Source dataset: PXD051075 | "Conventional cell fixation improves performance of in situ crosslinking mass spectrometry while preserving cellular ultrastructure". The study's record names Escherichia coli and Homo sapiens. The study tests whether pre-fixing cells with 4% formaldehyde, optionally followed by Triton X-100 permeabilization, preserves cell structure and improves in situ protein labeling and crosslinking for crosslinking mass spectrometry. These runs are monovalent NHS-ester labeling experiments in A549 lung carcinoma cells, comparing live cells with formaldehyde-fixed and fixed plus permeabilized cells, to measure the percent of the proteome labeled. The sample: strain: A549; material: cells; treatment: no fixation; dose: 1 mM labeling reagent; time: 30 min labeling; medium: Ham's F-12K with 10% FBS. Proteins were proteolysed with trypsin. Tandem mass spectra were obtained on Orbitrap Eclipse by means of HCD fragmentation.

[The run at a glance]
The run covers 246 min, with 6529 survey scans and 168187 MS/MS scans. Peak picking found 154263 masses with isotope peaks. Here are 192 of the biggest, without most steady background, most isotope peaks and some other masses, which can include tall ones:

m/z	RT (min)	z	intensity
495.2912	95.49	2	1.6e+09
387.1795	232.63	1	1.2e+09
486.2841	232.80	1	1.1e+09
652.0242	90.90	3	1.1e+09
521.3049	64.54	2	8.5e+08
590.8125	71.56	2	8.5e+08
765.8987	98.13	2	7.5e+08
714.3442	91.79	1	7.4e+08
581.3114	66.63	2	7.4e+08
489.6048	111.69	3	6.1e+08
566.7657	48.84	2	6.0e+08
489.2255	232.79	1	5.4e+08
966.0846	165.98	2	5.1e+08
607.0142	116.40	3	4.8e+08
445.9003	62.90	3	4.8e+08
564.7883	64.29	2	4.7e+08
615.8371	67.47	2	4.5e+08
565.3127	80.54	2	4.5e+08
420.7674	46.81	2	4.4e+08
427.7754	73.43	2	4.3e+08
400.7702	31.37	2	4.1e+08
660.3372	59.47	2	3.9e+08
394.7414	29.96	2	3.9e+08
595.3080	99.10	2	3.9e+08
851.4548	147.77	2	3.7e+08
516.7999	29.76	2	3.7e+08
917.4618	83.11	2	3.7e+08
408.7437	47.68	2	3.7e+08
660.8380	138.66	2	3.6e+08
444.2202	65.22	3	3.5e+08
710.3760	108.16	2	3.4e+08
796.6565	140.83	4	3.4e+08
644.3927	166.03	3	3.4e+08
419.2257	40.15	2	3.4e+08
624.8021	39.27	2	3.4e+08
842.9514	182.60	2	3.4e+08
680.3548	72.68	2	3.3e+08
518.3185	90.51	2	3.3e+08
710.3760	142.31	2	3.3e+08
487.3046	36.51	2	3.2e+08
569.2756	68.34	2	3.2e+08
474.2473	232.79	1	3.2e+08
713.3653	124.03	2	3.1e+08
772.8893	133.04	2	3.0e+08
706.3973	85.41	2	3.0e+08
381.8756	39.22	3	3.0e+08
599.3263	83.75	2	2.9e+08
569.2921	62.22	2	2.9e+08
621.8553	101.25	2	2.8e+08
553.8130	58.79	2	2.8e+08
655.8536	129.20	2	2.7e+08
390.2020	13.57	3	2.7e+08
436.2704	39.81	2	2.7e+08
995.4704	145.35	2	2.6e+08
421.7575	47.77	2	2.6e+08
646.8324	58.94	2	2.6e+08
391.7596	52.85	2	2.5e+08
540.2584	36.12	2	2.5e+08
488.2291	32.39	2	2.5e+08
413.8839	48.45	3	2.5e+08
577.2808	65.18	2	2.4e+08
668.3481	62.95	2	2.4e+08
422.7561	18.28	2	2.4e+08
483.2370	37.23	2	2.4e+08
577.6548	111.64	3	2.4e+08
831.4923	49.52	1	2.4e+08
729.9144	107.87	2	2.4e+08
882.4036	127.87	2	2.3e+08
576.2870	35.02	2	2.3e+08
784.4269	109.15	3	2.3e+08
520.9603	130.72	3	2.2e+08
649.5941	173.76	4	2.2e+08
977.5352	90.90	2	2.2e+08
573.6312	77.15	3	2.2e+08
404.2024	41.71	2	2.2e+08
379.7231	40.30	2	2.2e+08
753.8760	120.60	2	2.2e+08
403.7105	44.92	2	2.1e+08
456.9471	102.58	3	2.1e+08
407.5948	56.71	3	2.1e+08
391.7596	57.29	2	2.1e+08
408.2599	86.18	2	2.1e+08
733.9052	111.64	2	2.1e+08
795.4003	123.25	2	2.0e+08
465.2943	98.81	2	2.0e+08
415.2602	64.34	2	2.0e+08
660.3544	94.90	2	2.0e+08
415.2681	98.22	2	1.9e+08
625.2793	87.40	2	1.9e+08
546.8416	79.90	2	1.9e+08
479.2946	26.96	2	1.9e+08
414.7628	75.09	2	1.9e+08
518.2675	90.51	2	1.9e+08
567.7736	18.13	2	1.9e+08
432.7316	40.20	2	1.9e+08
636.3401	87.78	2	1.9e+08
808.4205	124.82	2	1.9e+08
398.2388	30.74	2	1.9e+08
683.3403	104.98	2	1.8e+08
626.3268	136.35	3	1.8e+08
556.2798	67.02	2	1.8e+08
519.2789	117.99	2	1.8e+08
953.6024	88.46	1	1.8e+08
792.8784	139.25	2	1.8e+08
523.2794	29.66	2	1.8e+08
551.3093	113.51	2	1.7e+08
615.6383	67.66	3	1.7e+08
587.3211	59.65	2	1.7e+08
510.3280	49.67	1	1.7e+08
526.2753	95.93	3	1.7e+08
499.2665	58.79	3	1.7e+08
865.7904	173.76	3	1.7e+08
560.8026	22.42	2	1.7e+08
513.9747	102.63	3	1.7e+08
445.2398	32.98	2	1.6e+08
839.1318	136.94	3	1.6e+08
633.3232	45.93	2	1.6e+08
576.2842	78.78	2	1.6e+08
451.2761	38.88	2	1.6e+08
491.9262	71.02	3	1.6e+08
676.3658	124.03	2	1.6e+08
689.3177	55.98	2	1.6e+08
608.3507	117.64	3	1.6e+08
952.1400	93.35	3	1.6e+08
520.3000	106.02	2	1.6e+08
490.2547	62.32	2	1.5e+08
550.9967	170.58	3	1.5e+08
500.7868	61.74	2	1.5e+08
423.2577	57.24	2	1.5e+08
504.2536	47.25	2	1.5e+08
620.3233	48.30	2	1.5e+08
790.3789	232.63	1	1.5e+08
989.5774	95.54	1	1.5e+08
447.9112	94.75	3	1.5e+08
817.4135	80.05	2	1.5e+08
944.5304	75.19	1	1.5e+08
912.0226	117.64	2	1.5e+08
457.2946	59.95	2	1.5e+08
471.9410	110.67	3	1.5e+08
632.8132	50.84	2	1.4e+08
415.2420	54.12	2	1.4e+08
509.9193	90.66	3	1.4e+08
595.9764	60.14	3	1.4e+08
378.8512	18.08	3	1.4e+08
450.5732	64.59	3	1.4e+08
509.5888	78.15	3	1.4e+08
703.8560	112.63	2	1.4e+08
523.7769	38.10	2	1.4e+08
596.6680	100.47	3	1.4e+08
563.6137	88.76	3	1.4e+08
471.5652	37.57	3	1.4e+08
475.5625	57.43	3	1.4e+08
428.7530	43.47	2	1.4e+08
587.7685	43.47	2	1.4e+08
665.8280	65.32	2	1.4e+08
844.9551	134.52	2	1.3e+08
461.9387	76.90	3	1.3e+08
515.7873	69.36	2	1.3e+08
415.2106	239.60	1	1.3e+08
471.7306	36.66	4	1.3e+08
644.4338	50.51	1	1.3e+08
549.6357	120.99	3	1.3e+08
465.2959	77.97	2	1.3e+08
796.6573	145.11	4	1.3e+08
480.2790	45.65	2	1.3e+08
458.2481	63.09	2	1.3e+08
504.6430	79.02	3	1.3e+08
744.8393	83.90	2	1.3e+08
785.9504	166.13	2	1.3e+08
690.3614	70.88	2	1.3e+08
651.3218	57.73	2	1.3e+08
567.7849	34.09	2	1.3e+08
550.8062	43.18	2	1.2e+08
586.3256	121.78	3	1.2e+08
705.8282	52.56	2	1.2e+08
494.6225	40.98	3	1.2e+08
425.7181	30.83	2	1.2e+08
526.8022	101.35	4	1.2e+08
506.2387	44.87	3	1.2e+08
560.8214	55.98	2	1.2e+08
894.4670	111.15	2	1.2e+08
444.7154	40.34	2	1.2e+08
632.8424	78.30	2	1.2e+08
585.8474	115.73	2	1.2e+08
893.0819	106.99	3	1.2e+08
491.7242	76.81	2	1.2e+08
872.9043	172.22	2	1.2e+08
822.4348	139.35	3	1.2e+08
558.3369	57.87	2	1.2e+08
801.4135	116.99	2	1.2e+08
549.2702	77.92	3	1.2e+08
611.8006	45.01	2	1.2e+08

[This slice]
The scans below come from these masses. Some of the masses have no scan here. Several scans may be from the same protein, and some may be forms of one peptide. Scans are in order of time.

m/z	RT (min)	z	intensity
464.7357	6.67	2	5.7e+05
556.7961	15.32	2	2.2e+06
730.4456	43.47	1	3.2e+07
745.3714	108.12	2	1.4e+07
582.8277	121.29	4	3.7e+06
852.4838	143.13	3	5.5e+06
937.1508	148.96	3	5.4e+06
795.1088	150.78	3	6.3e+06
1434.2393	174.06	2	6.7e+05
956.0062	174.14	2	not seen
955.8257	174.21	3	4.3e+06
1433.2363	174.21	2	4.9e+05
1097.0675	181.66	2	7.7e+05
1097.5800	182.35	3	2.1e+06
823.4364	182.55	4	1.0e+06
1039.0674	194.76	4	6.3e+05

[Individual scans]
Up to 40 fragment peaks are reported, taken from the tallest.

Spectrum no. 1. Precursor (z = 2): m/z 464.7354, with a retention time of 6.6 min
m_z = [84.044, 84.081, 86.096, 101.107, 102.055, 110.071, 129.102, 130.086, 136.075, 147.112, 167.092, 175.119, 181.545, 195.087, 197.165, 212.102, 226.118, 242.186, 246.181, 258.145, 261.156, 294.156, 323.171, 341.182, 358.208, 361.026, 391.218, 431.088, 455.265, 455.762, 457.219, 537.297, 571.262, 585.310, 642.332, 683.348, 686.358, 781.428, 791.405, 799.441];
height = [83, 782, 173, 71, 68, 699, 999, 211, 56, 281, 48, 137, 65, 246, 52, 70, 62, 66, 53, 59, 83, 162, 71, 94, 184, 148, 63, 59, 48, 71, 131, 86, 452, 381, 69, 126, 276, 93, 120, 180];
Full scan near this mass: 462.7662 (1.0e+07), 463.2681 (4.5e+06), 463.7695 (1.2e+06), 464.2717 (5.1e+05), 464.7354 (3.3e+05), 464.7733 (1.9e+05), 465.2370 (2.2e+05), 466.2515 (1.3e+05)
Peak annotations:
147.112 y1
261.156 y2
358.208 y3
791.405 y7
195.087 b2
294.156 b3
457.219 b4
571.262 b5
129.102 y1-H2O
130.086 y1-NH3
341.182 y3-NH3
167.092 a2
84.081 Imm-K-NH3
101.107 Imm-K
110.071 Imm-H
136.075 Imm-Y
Best match: HGVYNPNK (0.99)
Source protein: Malate dehydrogenase, mitochondrial (MDH2, P40926)

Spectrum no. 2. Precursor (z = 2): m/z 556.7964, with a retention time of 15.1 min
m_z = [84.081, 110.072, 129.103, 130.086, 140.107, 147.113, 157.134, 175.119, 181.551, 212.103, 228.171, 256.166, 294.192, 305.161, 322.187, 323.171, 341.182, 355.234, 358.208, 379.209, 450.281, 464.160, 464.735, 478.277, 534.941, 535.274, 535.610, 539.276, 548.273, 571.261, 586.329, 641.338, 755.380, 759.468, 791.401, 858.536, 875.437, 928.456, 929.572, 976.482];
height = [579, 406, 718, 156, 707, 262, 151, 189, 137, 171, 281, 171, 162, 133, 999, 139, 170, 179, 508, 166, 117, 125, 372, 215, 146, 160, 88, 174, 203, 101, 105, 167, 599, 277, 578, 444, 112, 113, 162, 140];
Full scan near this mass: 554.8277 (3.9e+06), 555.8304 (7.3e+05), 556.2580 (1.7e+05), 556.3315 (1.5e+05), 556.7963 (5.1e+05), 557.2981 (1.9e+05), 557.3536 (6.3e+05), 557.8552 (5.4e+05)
Compared with scan 1, the neutral mass is about 184.12 Da heavier. Recurring here: that scan's y1, y3 and y7. Shifted by that mass: scan 1's b2 to 379.209 (b3 here), b3 to 478.277 (b4 here), b4 to 641.338 (b5 here), b5 to 755.380 (b6 here).
Peak annotations:
147.113 y1
358.208 y3
791.401 y7
928.456 y8
464.735 y8^2+
322.187 b2
379.209 b3
478.277 b4
641.338 b5
755.380 b6
129.103 y1-H2O
130.086 y1-NH3
341.182 y3-NH3
305.161 b2-NH3
157.134 a1
294.192 a2
450.281 a4
212.103 internal-NP
84.081 Imm-K-NH3
110.072 Imm-H
Best match: K[Propionyl]HGVYNPNK (0.90)
Source protein: Malate dehydrogenase, mitochondrial (MDH2, P40926)

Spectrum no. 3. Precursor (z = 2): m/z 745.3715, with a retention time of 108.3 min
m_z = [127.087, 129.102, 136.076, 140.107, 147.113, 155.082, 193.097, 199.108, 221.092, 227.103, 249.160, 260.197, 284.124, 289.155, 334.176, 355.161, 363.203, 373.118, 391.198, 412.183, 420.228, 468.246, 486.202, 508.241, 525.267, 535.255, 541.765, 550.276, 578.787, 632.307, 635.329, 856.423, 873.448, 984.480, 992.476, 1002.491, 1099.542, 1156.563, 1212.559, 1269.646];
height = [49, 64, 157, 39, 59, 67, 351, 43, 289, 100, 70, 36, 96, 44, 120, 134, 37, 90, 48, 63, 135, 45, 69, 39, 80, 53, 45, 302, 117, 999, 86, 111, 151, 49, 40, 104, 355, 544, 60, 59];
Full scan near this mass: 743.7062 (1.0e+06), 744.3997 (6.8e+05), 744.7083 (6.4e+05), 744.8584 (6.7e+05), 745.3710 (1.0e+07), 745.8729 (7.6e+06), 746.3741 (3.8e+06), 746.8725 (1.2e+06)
Peak annotations:
147.113 y1
260.197 y2
420.228 y3
535.255 y4
632.307 y5
873.448 y7
1002.491 y8
1099.542 y9
550.276 y9^2+
1156.563 y10
578.787 y10^2+
1269.646 y11
635.329 y11^2+
221.092 b2
334.176 b3
391.198 b4
129.102 y1-H2O
856.423 y7-NH3
984.480 y8-H2O
541.765 y9-NH3^2+
193.097 a2
363.203 a4
127.087 internal-GP-CO
155.082 internal-GP
199.108 internal-PE-CO
227.103 internal-PE
284.124 internal-GPE
355.161 internal-PEQ
373.118 internal-PDC[Carbamidomethyl]
412.183 internal-GPEQ
468.246 internal-PEQL
486.202 internal-LPDC[Carbamidomethyl]
136.076 Imm-Y
Best match: GYLGPEQLPDC[Carbamidomethyl]LK (0.99)
Source protein: Malate dehydrogenase, mitochondrial (MDH2, P40926)

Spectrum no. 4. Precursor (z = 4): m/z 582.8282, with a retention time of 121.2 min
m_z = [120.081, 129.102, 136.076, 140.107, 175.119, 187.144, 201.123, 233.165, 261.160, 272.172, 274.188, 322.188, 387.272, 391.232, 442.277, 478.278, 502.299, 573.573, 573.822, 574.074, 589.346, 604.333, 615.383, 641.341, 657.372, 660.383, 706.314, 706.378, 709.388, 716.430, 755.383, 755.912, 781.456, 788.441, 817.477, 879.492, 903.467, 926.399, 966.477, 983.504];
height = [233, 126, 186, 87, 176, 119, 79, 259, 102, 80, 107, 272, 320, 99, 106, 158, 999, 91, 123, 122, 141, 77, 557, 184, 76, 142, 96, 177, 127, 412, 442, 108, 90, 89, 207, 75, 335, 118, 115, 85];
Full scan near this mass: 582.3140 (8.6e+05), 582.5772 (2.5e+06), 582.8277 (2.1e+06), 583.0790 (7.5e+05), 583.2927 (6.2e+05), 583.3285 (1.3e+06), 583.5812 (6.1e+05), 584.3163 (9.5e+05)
Peak annotations:
175.119 y1
274.188 y2
387.272 y3
502.299 y4
615.383 y5
716.430 y6
817.477 y7
322.188 b2
478.278 b4
641.341 b5
755.383 b6
966.477 b8
604.333 b10^2+
706.378 b12^2+
755.912 b13^2+
201.123 internal-VT
233.165 internal-IF-CO
261.160 internal-IF
657.372 internal-PNKIFG
120.081 Imm-F
136.076 Imm-Y
Best match: K[Propionyl]HGVYNPNKIFGVTTLDIVR picked at isotope +1 (0.65) or [Propionyl]-KHGVYNPNKIFGVTTLDIVR picked at isotope +1 (0.10) or something else (0.25)
The fragments leave the site open.
Source protein: Malate dehydrogenase, mitochondrial (MDH2, P40926), if the peptide is right

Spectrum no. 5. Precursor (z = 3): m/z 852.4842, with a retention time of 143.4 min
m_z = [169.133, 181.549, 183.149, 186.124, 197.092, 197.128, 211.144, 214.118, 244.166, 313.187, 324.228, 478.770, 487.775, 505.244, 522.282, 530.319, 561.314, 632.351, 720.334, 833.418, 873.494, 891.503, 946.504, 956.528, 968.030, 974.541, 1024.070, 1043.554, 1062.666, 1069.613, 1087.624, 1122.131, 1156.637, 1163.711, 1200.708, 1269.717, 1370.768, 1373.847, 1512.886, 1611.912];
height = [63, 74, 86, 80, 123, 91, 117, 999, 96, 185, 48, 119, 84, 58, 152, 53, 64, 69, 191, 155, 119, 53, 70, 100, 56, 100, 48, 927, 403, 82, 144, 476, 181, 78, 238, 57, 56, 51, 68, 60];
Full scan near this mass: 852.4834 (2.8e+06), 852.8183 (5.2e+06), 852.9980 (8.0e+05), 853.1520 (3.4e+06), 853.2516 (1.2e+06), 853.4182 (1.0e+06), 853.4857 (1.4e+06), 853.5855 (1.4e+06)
Peak annotations:
244.166 y2
505.244 y4
720.334 y6
833.418 y7
946.504 y8
1043.554 y9
522.282 y9^2+
1156.637 y10
1269.717 y11
1370.768 y12
1611.912 y14
1024.070 y19^2+
1122.131 y21^2+
214.118 b2
313.187 b3
873.494 b9
1512.886 b15
197.092 b2-NH3
186.124 a2
169.133 internal-VP-CO
183.149 internal-IP-CO
197.128 internal-VP
211.144 internal-IP
324.228 internal-IIP
561.314 internal-PVIGGH
Best match: VNVPVIGGHAGK[Propionyl]TIIPLISQC[Carbamidomethyl]TPK (0.90)
Source protein: Malate dehydrogenase, mitochondrial (MDH2, P40926)

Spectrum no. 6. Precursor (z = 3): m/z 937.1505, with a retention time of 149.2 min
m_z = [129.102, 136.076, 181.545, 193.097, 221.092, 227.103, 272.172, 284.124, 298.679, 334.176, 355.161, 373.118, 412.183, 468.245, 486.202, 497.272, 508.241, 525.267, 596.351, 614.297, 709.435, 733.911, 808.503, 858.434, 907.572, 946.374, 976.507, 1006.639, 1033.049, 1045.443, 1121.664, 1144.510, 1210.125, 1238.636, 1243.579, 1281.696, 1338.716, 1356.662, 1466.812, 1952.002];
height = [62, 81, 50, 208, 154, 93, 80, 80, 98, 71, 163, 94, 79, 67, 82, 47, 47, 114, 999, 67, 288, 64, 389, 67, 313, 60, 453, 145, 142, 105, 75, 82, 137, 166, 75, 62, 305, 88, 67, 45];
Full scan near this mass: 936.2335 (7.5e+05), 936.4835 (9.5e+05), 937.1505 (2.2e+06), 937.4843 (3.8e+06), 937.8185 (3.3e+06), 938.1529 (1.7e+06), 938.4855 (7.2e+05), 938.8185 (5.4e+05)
Against scan 3, the neutral mass is about 1319.70 Da heavier. The peaks in common include that scan's b2 and b3. Shifted by that mass, divided by the ion's charge: scan 3's y1 to 1466.812 (y14 here), y5 to 1952.002 (y18 here), y9^2+ to 1210.125 (y22^2+ here), y10^2+ to 1238.636 (y23^2+ here).
Peak annotations:
272.172 y2
596.351 y6
298.679 y6^2+
709.435 y7
808.503 y8
907.572 y9
1006.639 y10
1121.664 y11
1281.696 y12
1338.716 y13
1466.812 y14
733.911 y14^2+
1952.002 y18
976.507 y18^2+
1033.049 y19^2+
1210.125 y22^2+
1238.636 y23^2+
221.092 b2
334.176 b3
858.434 b8
193.097 a2
227.103 internal-PE
284.124 internal-GPE
355.161 internal-PEQ
373.118 internal-PDC[Carbamidomethyl]
412.183 internal-GPEQ
468.245 internal-PEQL
486.202 internal-LPDC[Carbamidomethyl]
614.297 internal-PDC[Carbamidomethyl]LK
136.076 Imm-Y
Best match: GYLGPEQLPDC[Carbamidomethyl]LKGC[Carbamidomethyl]DVVVIPAGVPR (0.99)
Source protein: Malate dehydrogenase, mitochondrial (MDH2, P40926)

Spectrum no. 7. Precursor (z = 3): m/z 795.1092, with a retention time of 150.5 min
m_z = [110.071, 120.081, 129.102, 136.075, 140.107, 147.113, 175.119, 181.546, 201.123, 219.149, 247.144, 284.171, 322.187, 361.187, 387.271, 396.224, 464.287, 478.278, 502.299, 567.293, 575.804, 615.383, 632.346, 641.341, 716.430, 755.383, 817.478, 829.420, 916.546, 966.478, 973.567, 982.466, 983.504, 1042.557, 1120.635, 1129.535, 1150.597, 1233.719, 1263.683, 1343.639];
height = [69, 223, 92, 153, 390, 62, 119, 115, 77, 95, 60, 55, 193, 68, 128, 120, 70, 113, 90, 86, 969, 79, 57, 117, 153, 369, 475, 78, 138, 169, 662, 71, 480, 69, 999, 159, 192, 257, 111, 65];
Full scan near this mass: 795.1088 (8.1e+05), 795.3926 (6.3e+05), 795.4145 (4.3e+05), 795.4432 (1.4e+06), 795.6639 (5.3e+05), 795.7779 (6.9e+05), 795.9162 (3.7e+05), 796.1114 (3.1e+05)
Compared with scan 2, this peptide measures about 1270.73 Da heavier. Recurring here: that scan's b2, b4, b5 and b6.
Peak annotations:
175.119 y1
387.271 y3
502.299 y4
615.383 y5
716.430 y6
817.478 y7
916.546 y8
973.567 y9
1120.635 y10
1233.719 y11
322.187 b2
478.278 b4
641.341 b5
755.383 b6
966.478 b8
1150.597 b9
575.804 b9^2+
1263.683 b10
632.346 b10^2+
567.293 b9-NH3^2+
201.123 internal-VT
396.224 internal-PNK[Propionyl]
110.071 Imm-H
120.081 Imm-F
136.075 Imm-Y
Best match: K[Propionyl]HGVYNPNK[Propionyl]IFGVTTLDIVR (0.80) or [Propionyl]-KHGVYNPNK[Propionyl]IFGVTTLDIVR (0.10)
The fragments leave the site open.
Source protein: Malate dehydrogenase, mitochondrial (MDH2, P40926)

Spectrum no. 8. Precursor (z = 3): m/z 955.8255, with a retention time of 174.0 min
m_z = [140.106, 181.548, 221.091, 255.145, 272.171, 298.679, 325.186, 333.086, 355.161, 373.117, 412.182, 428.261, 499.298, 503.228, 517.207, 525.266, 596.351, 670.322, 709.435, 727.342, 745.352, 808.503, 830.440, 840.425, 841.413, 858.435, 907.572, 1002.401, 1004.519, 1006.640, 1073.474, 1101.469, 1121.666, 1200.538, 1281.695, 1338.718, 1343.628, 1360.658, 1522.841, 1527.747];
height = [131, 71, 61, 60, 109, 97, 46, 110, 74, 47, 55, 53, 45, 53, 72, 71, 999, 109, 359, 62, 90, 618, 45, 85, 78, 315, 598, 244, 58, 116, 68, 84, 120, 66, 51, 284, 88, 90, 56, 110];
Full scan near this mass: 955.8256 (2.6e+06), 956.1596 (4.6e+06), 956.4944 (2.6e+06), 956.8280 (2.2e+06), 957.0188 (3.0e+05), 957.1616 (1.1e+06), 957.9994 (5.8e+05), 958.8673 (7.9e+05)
Against scan 6, this peptide measures about 56.03 Da heavier. The peaks in common include that scan's y6^2+, y7, y8, y9, y10, y11, y12 and y13. Shifted by that mass, divided by the ion's charge: that scan's y14 to 1522.841, y18^2+ to 1004.519.
Peak annotations:
272.171 y2
428.261 y4
499.298 y5
596.351 y6
298.679 y6^2+
709.435 y7
808.503 y8
907.572 y9
1006.640 y10
1121.666 y11
1281.695 y12
1338.718 y13
1522.841 y14
1004.519 y18^2+
221.091 b2
745.352 b7
858.435 b8
1343.628 b12
1527.747 b13
255.145 y2-NH3
727.342 b7-H2O
840.425 b8-H2O
841.413 b8-NH3
830.440 a8
325.186 internal-PAGV
333.086 internal-GC[Carbamidomethyl]D
355.161 internal-PEQ
373.117 internal-PDC[Carbamidomethyl]
412.182 internal-GPEQ
517.207 internal-K[Propionyl]GC[Carbamidomethyl]D
670.322 internal-PDC[Carbamidomethyl]LK[Propionyl]
Best match: GYLGPEQLPDC[Carbamidomethyl]LK[Propionyl]GC[Carbamidomethyl]DVVVIPAGVPR (0.90)
Source protein: Malate dehydrogenase, mitochondrial (MDH2, P40926)

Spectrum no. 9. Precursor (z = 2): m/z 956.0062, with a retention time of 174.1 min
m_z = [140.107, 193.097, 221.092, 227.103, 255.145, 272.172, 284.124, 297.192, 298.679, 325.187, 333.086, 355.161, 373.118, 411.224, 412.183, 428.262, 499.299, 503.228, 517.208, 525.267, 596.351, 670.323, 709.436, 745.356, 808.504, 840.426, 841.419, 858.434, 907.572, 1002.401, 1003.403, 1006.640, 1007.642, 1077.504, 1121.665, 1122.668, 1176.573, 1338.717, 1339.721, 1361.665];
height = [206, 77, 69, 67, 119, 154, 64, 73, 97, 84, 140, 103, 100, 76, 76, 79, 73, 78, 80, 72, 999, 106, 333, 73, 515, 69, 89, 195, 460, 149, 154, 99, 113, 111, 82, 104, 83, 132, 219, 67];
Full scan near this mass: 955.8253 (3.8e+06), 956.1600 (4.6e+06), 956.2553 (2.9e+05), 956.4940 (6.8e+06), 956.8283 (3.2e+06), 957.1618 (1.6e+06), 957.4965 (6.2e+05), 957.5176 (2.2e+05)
Against scan 8, this peptide measures about 954.46 Da lighter. The peaks in common include scan 8's y5, y6, y7, y8, y9, y10, y11 and y13.
Peak annotations:
272.172 y2
428.262 y4
499.299 y5
596.351 y6
709.436 y7
808.504 y8
907.572 y9
1006.640 y10
1121.665 y11
1338.717 y13
255.145 y2-NH3
325.187 internal-PAGV
333.086 internal-GC[Carbamidomethyl]D
517.208 internal-K[Propionyl]GC[Carbamidomethyl]D
1007.642 y10 iso1
1122.668 y11 iso1
Best match: DC[Carbamidomethyl]LK[Propionyl]GC[Carbamidomethyl]DVVVIPAGVPR (0.90)
Source protein: Malate dehydrogenase, mitochondrial (MDH2, P40926)

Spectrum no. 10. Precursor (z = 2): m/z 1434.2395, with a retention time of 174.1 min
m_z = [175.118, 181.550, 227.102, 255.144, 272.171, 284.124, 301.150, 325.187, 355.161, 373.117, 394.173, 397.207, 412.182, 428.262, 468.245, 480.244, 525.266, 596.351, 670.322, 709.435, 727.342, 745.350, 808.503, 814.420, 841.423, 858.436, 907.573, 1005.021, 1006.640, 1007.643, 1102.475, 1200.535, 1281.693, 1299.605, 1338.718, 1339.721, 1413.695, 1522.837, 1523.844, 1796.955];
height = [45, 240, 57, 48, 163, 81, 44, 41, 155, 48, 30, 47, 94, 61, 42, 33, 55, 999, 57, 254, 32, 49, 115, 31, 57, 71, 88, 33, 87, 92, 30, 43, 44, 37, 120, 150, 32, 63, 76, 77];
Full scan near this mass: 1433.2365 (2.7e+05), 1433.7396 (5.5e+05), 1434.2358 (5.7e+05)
Peak annotations:
175.118 y1
272.171 y2
428.262 y4
596.351 y6
709.435 y7
808.503 y8
907.573 y9
1006.640 y10
1281.693 y12
1338.718 y13
1522.837 y14
745.350 b7
858.436 b8
255.144 y2-NH3
727.342 b7-H2O
227.102 internal-PE
284.124 internal-GPE
325.187 internal-PAGV
355.161 internal-PEQ
373.117 internal-PDC[Carbamidomethyl]
397.207 internal-LGPE
412.182 internal-GPEQ
468.245 internal-PEQL
670.322 internal-PDC[Carbamidomethyl]LK[Propionyl]
1007.643 y10 iso1
1339.721 y13 iso1
1523.844 y14 iso1
Best match: GYLGPEQLPDC[Carbamidomethyl]LK[Propionyl]GC[Carbamidomethyl]DVVVIPAGVPR picked at isotope +2 (0.90)
Source protein: Malate dehydrogenase, mitochondrial (MDH2, P40926)

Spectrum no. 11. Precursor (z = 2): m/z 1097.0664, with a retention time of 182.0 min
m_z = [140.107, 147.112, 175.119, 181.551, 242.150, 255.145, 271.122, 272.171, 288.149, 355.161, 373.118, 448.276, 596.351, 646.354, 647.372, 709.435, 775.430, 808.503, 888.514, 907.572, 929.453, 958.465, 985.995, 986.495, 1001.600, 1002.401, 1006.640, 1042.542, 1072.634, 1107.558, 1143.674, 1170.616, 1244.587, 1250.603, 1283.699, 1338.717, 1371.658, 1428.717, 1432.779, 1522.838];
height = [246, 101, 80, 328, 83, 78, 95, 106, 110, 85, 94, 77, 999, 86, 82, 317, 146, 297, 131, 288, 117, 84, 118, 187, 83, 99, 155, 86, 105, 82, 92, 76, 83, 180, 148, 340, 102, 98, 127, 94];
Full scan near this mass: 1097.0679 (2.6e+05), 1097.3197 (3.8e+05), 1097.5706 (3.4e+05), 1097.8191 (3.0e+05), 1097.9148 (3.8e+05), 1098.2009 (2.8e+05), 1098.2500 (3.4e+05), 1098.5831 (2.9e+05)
Relative to scan 6, this peptide measures about 616.31 Da lighter. Recurring here: that scan's y2, y6, y7, y8, y9, y10 and y13.
Peak annotations:
175.119 y1
272.171 y2
596.351 y6
709.435 y7
808.503 y8
907.572 y9
1006.640 y10
1338.717 y13
242.150 b2
255.145 y2-NH3
373.118 internal-PDC[Carbamidomethyl]
Best match: QLPDC[Carbamidomethyl]LKGC[Carbamidomethyl]DVVVIPAGVPR (0.90)
Source protein: Malate dehydrogenase, mitochondrial (MDH2, P40926)

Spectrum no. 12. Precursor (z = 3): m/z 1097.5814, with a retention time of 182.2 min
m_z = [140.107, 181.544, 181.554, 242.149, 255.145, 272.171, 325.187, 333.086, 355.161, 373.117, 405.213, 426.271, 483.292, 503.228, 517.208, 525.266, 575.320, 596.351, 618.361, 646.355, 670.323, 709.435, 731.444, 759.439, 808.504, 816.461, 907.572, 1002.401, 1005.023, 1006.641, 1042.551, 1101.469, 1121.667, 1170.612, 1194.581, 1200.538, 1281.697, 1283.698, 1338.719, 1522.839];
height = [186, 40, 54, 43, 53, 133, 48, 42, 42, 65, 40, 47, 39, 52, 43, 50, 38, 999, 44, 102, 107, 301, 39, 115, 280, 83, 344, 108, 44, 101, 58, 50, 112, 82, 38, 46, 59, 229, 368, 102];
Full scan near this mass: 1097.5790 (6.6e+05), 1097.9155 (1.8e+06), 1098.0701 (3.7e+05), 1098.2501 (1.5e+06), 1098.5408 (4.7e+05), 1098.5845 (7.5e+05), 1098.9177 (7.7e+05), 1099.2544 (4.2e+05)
Compared with scan 8, this peptide measures about 425.27 Da heavier. The peaks in common include scan 8's y7, y8, y9, y10, y11, y12, y13 and y14. Moved by the same mass: that scan's b2 to 646.355 (b6 here), b7 to 1170.612 (b11 here), b8 to 1283.698 (b12 here).
Peak annotations:
272.171 y2
596.351 y6
709.435 y7
808.504 y8
907.572 y9
1006.641 y10
1121.667 y11
1281.697 y12
1338.719 y13
1522.839 y14
242.149 b3
426.271 b4
483.292 b5
646.355 b6
759.439 b7
816.461 b8
1042.551 b10
1170.612 b11
1283.698 b12
255.145 y2-NH3
618.361 a6
731.444 a7
325.187 internal-PAGV
333.086 internal-GC[Carbamidomethyl]D
355.161 internal-PEQ
373.117 internal-PDC[Carbamidomethyl]
405.213 internal-K[Propionyl]GY
517.208 internal-K[Propionyl]GC[Carbamidomethyl]D
670.323 internal-PDC[Carbamidomethyl]LK[Propionyl]
Best match: AAVK[Propionyl]GYLGPEQLPDC[Carbamidomethyl]LK[Propionyl]GC[Carbamidomethyl]DVVVIPAGVPR (0.90)
Source protein: Malate dehydrogenase, mitochondrial (MDH2, P40926)

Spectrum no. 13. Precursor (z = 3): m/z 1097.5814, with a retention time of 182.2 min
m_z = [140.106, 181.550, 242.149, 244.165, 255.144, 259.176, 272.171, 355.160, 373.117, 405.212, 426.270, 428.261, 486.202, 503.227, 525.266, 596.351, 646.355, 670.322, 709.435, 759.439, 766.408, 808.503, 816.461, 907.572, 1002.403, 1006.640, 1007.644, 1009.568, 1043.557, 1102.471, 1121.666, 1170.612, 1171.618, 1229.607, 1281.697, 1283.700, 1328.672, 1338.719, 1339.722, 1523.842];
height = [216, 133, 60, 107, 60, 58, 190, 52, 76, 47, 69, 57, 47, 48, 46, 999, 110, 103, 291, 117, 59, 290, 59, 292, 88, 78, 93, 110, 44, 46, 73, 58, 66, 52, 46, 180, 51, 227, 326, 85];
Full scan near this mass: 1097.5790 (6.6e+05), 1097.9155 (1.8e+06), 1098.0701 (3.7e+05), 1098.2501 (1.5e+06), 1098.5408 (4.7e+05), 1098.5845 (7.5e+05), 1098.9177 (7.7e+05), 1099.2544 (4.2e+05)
Same precursor as scan 12 and at about the same time. The peaks in common include that scan's y6, y7, y8, y9, y10, y11, y12 and y13.
Peak annotations:
272.171 y2
428.261 y4
596.351 y6
709.435 y7
808.503 y8
907.572 y9
1006.640 y10
1121.666 y11
1281.697 y12
1338.719 y13
242.149 b3
426.270 b4
646.355 b6
759.439 b7
816.461 b8
1170.612 b11
1283.700 b12
255.144 y2-NH3
355.160 internal-PEQ
373.117 internal-PDC[Carbamidomethyl]
405.212 internal-K[Propionyl]GY
486.202 internal-LPDC[Carbamidomethyl]
670.322 internal-PDC[Carbamidomethyl]LK[Propionyl]
1007.644 y10 iso1
1171.618 b11 iso1
1339.722 y13 iso1
Best match: AAVK[Propionyl]GYLGPEQLPDC[Carbamidomethyl]LK[Propionyl]GC[Carbamidomethyl]DVVVIPAGVPR (0.90)
Source protein: Malate dehydrogenase, mitochondrial (MDH2, P40926)

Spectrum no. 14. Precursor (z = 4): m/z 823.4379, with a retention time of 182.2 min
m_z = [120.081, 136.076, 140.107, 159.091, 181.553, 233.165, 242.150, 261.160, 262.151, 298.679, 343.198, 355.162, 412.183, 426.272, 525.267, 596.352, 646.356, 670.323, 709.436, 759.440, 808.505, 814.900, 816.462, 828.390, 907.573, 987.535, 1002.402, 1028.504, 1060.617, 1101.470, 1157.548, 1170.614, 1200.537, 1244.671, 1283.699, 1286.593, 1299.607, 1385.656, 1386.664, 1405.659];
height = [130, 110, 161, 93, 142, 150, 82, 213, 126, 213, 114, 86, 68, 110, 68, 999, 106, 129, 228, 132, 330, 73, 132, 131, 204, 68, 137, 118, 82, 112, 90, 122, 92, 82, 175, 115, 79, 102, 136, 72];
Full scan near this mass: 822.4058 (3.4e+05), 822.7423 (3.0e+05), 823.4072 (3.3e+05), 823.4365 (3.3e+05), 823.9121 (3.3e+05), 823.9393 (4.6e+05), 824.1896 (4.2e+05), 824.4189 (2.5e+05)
Peak annotations:
596.352 y6
298.679 y6^2+
709.436 y7
808.505 y8
907.573 y9
242.150 b3
426.272 b4
646.356 b6
759.440 b7
816.462 b8
1170.614 b11
1283.699 b12
355.162 internal-PEQ
412.183 internal-GPEQ
670.323 internal-PDC[Carbamidomethyl]LK[Propionyl]
136.076 Imm-Y
Best match: AAVK[Propionyl]GYLGPEQLPDC[Carbamidomethyl]LK[Propionyl]GC[Carbamidomethyl]DVVVIPAGVPR (0.35) or something else (0.65)
Source protein: Malate dehydrogenase, mitochondrial (MDH2, P40926), if the peptide is right

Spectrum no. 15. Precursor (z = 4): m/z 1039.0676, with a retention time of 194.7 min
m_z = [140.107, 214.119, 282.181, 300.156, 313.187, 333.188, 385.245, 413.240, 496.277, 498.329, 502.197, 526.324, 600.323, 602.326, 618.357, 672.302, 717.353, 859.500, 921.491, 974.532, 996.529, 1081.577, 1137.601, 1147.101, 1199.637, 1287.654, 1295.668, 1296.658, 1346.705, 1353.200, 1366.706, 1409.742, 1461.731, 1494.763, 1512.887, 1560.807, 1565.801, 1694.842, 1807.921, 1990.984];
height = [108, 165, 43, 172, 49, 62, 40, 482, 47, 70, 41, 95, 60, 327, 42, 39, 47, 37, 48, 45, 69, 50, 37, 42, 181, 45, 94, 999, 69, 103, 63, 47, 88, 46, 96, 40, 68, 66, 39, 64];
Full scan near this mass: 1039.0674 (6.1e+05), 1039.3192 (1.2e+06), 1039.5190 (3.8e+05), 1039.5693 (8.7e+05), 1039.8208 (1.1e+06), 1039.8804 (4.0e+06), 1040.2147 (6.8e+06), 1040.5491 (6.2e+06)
Peak annotations:
333.188 y3
618.357 y6
859.500 y8
974.532 y9
1199.637 y11
600.323 y11^2+
1346.705 y12
1461.731 y13
1560.807 y14
921.491 y16^2+
214.119 b2
313.187 b3
1512.887 b15
496.277 internal-PK[Propionyl]VD
Best match: VNVPVIGGHAGK[Propionyl]TIIPLISQC[Carbamidomethyl]TPK[Propionyl]VDFPQDQLTALTGR (0.35) or something else (0.65)
Source protein: Malate dehydrogenase, mitochondrial (MDH2, P40926), if the peptide is right

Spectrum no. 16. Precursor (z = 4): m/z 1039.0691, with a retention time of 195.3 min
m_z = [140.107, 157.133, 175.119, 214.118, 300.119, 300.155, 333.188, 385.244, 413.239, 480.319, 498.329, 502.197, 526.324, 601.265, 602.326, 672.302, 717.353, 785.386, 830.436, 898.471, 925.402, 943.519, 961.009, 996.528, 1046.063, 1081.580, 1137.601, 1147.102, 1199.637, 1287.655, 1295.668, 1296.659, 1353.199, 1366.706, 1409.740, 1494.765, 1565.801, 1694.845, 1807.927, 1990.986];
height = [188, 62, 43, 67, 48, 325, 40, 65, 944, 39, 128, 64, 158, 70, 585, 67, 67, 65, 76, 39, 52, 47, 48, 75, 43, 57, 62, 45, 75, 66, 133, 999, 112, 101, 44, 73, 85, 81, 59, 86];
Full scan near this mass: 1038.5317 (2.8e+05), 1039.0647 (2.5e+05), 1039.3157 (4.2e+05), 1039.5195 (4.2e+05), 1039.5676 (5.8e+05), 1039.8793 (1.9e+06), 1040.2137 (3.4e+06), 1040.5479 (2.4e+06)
Peak annotations: none
Best match: none found

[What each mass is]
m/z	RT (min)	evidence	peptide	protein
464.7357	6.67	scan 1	HGVYNPNK	MDH2
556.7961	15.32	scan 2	K[Propionyl]HGVYNPNK	MDH2
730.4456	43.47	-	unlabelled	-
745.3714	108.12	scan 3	GYLGPEQLPDC[Carbamidomethyl]LK	MDH2
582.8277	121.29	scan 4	K[Propionyl]HGVYNPNKIFGVTTLDIVR picked at isotope +1 (uncertain)	MDH2, if the peptide is right
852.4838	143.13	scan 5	VNVPVIGGHAGK[Propionyl]TIIPLISQC[Carbamidomethyl]TPK	MDH2
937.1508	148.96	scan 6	GYLGPEQLPDC[Carbamidomethyl]LKGC[Carbamidomethyl]DVVVIPAGVPR	MDH2
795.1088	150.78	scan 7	K[Propionyl]HGVYNPNK[Propionyl]IFGVTTLDIVR (site uncertain)	MDH2
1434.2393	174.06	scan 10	GYLGPEQLPDC[Carbamidomethyl]LK[Propionyl]GC[Carbamidomethyl]DVVVIPAGVPR picked at isotope +2	MDH2
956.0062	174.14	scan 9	DC[Carbamidomethyl]LK[Propionyl]GC[Carbamidomethyl]DVVVIPAGVPR	MDH2
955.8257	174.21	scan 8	GYLGPEQLPDC[Carbamidomethyl]LK[Propionyl]GC[Carbamidomethyl]DVVVIPAGVPR	MDH2
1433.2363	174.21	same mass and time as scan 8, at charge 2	GYLGPEQLPDC[Carbamidomethyl]LK[Propionyl]GC[Carbamidomethyl]DVVVIPAGVPR	MDH2
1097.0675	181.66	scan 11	QLPDC[Carbamidomethyl]LKGC[Carbamidomethyl]DVVVIPAGVPR	MDH2
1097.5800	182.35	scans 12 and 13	AAVK[Propionyl]GYLGPEQLPDC[Carbamidomethyl]LK[Propionyl]GC[Carbamidomethyl]DVVVIPAGVPR	MDH2
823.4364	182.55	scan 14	AAVK[Propionyl]GYLGPEQLPDC[Carbamidomethyl]LK[Propionyl]GC[Carbamidomethyl]DVVVIPAGVPR (only a guess)	MDH2, if the peptide is right
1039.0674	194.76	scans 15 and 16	VNVPVIGGHAGK[Propionyl]TIIPLISQC[Carbamidomethyl]TPK[Propionyl]VDFPQDQLTALTGR (only a guess)	MDH2, if the peptide is right

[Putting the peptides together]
- Scans 1, 2, 3, 5, 6, 7, 8, 9, 10, 11, 12 and 13: 9 peptides of Malate dehydrogenase, mitochondrial (MDH2, P40926). These scans cover residues 75-104, 157-176 and 192-215 of its 338 residues. Scans 4, 14 and 15 may belong here too.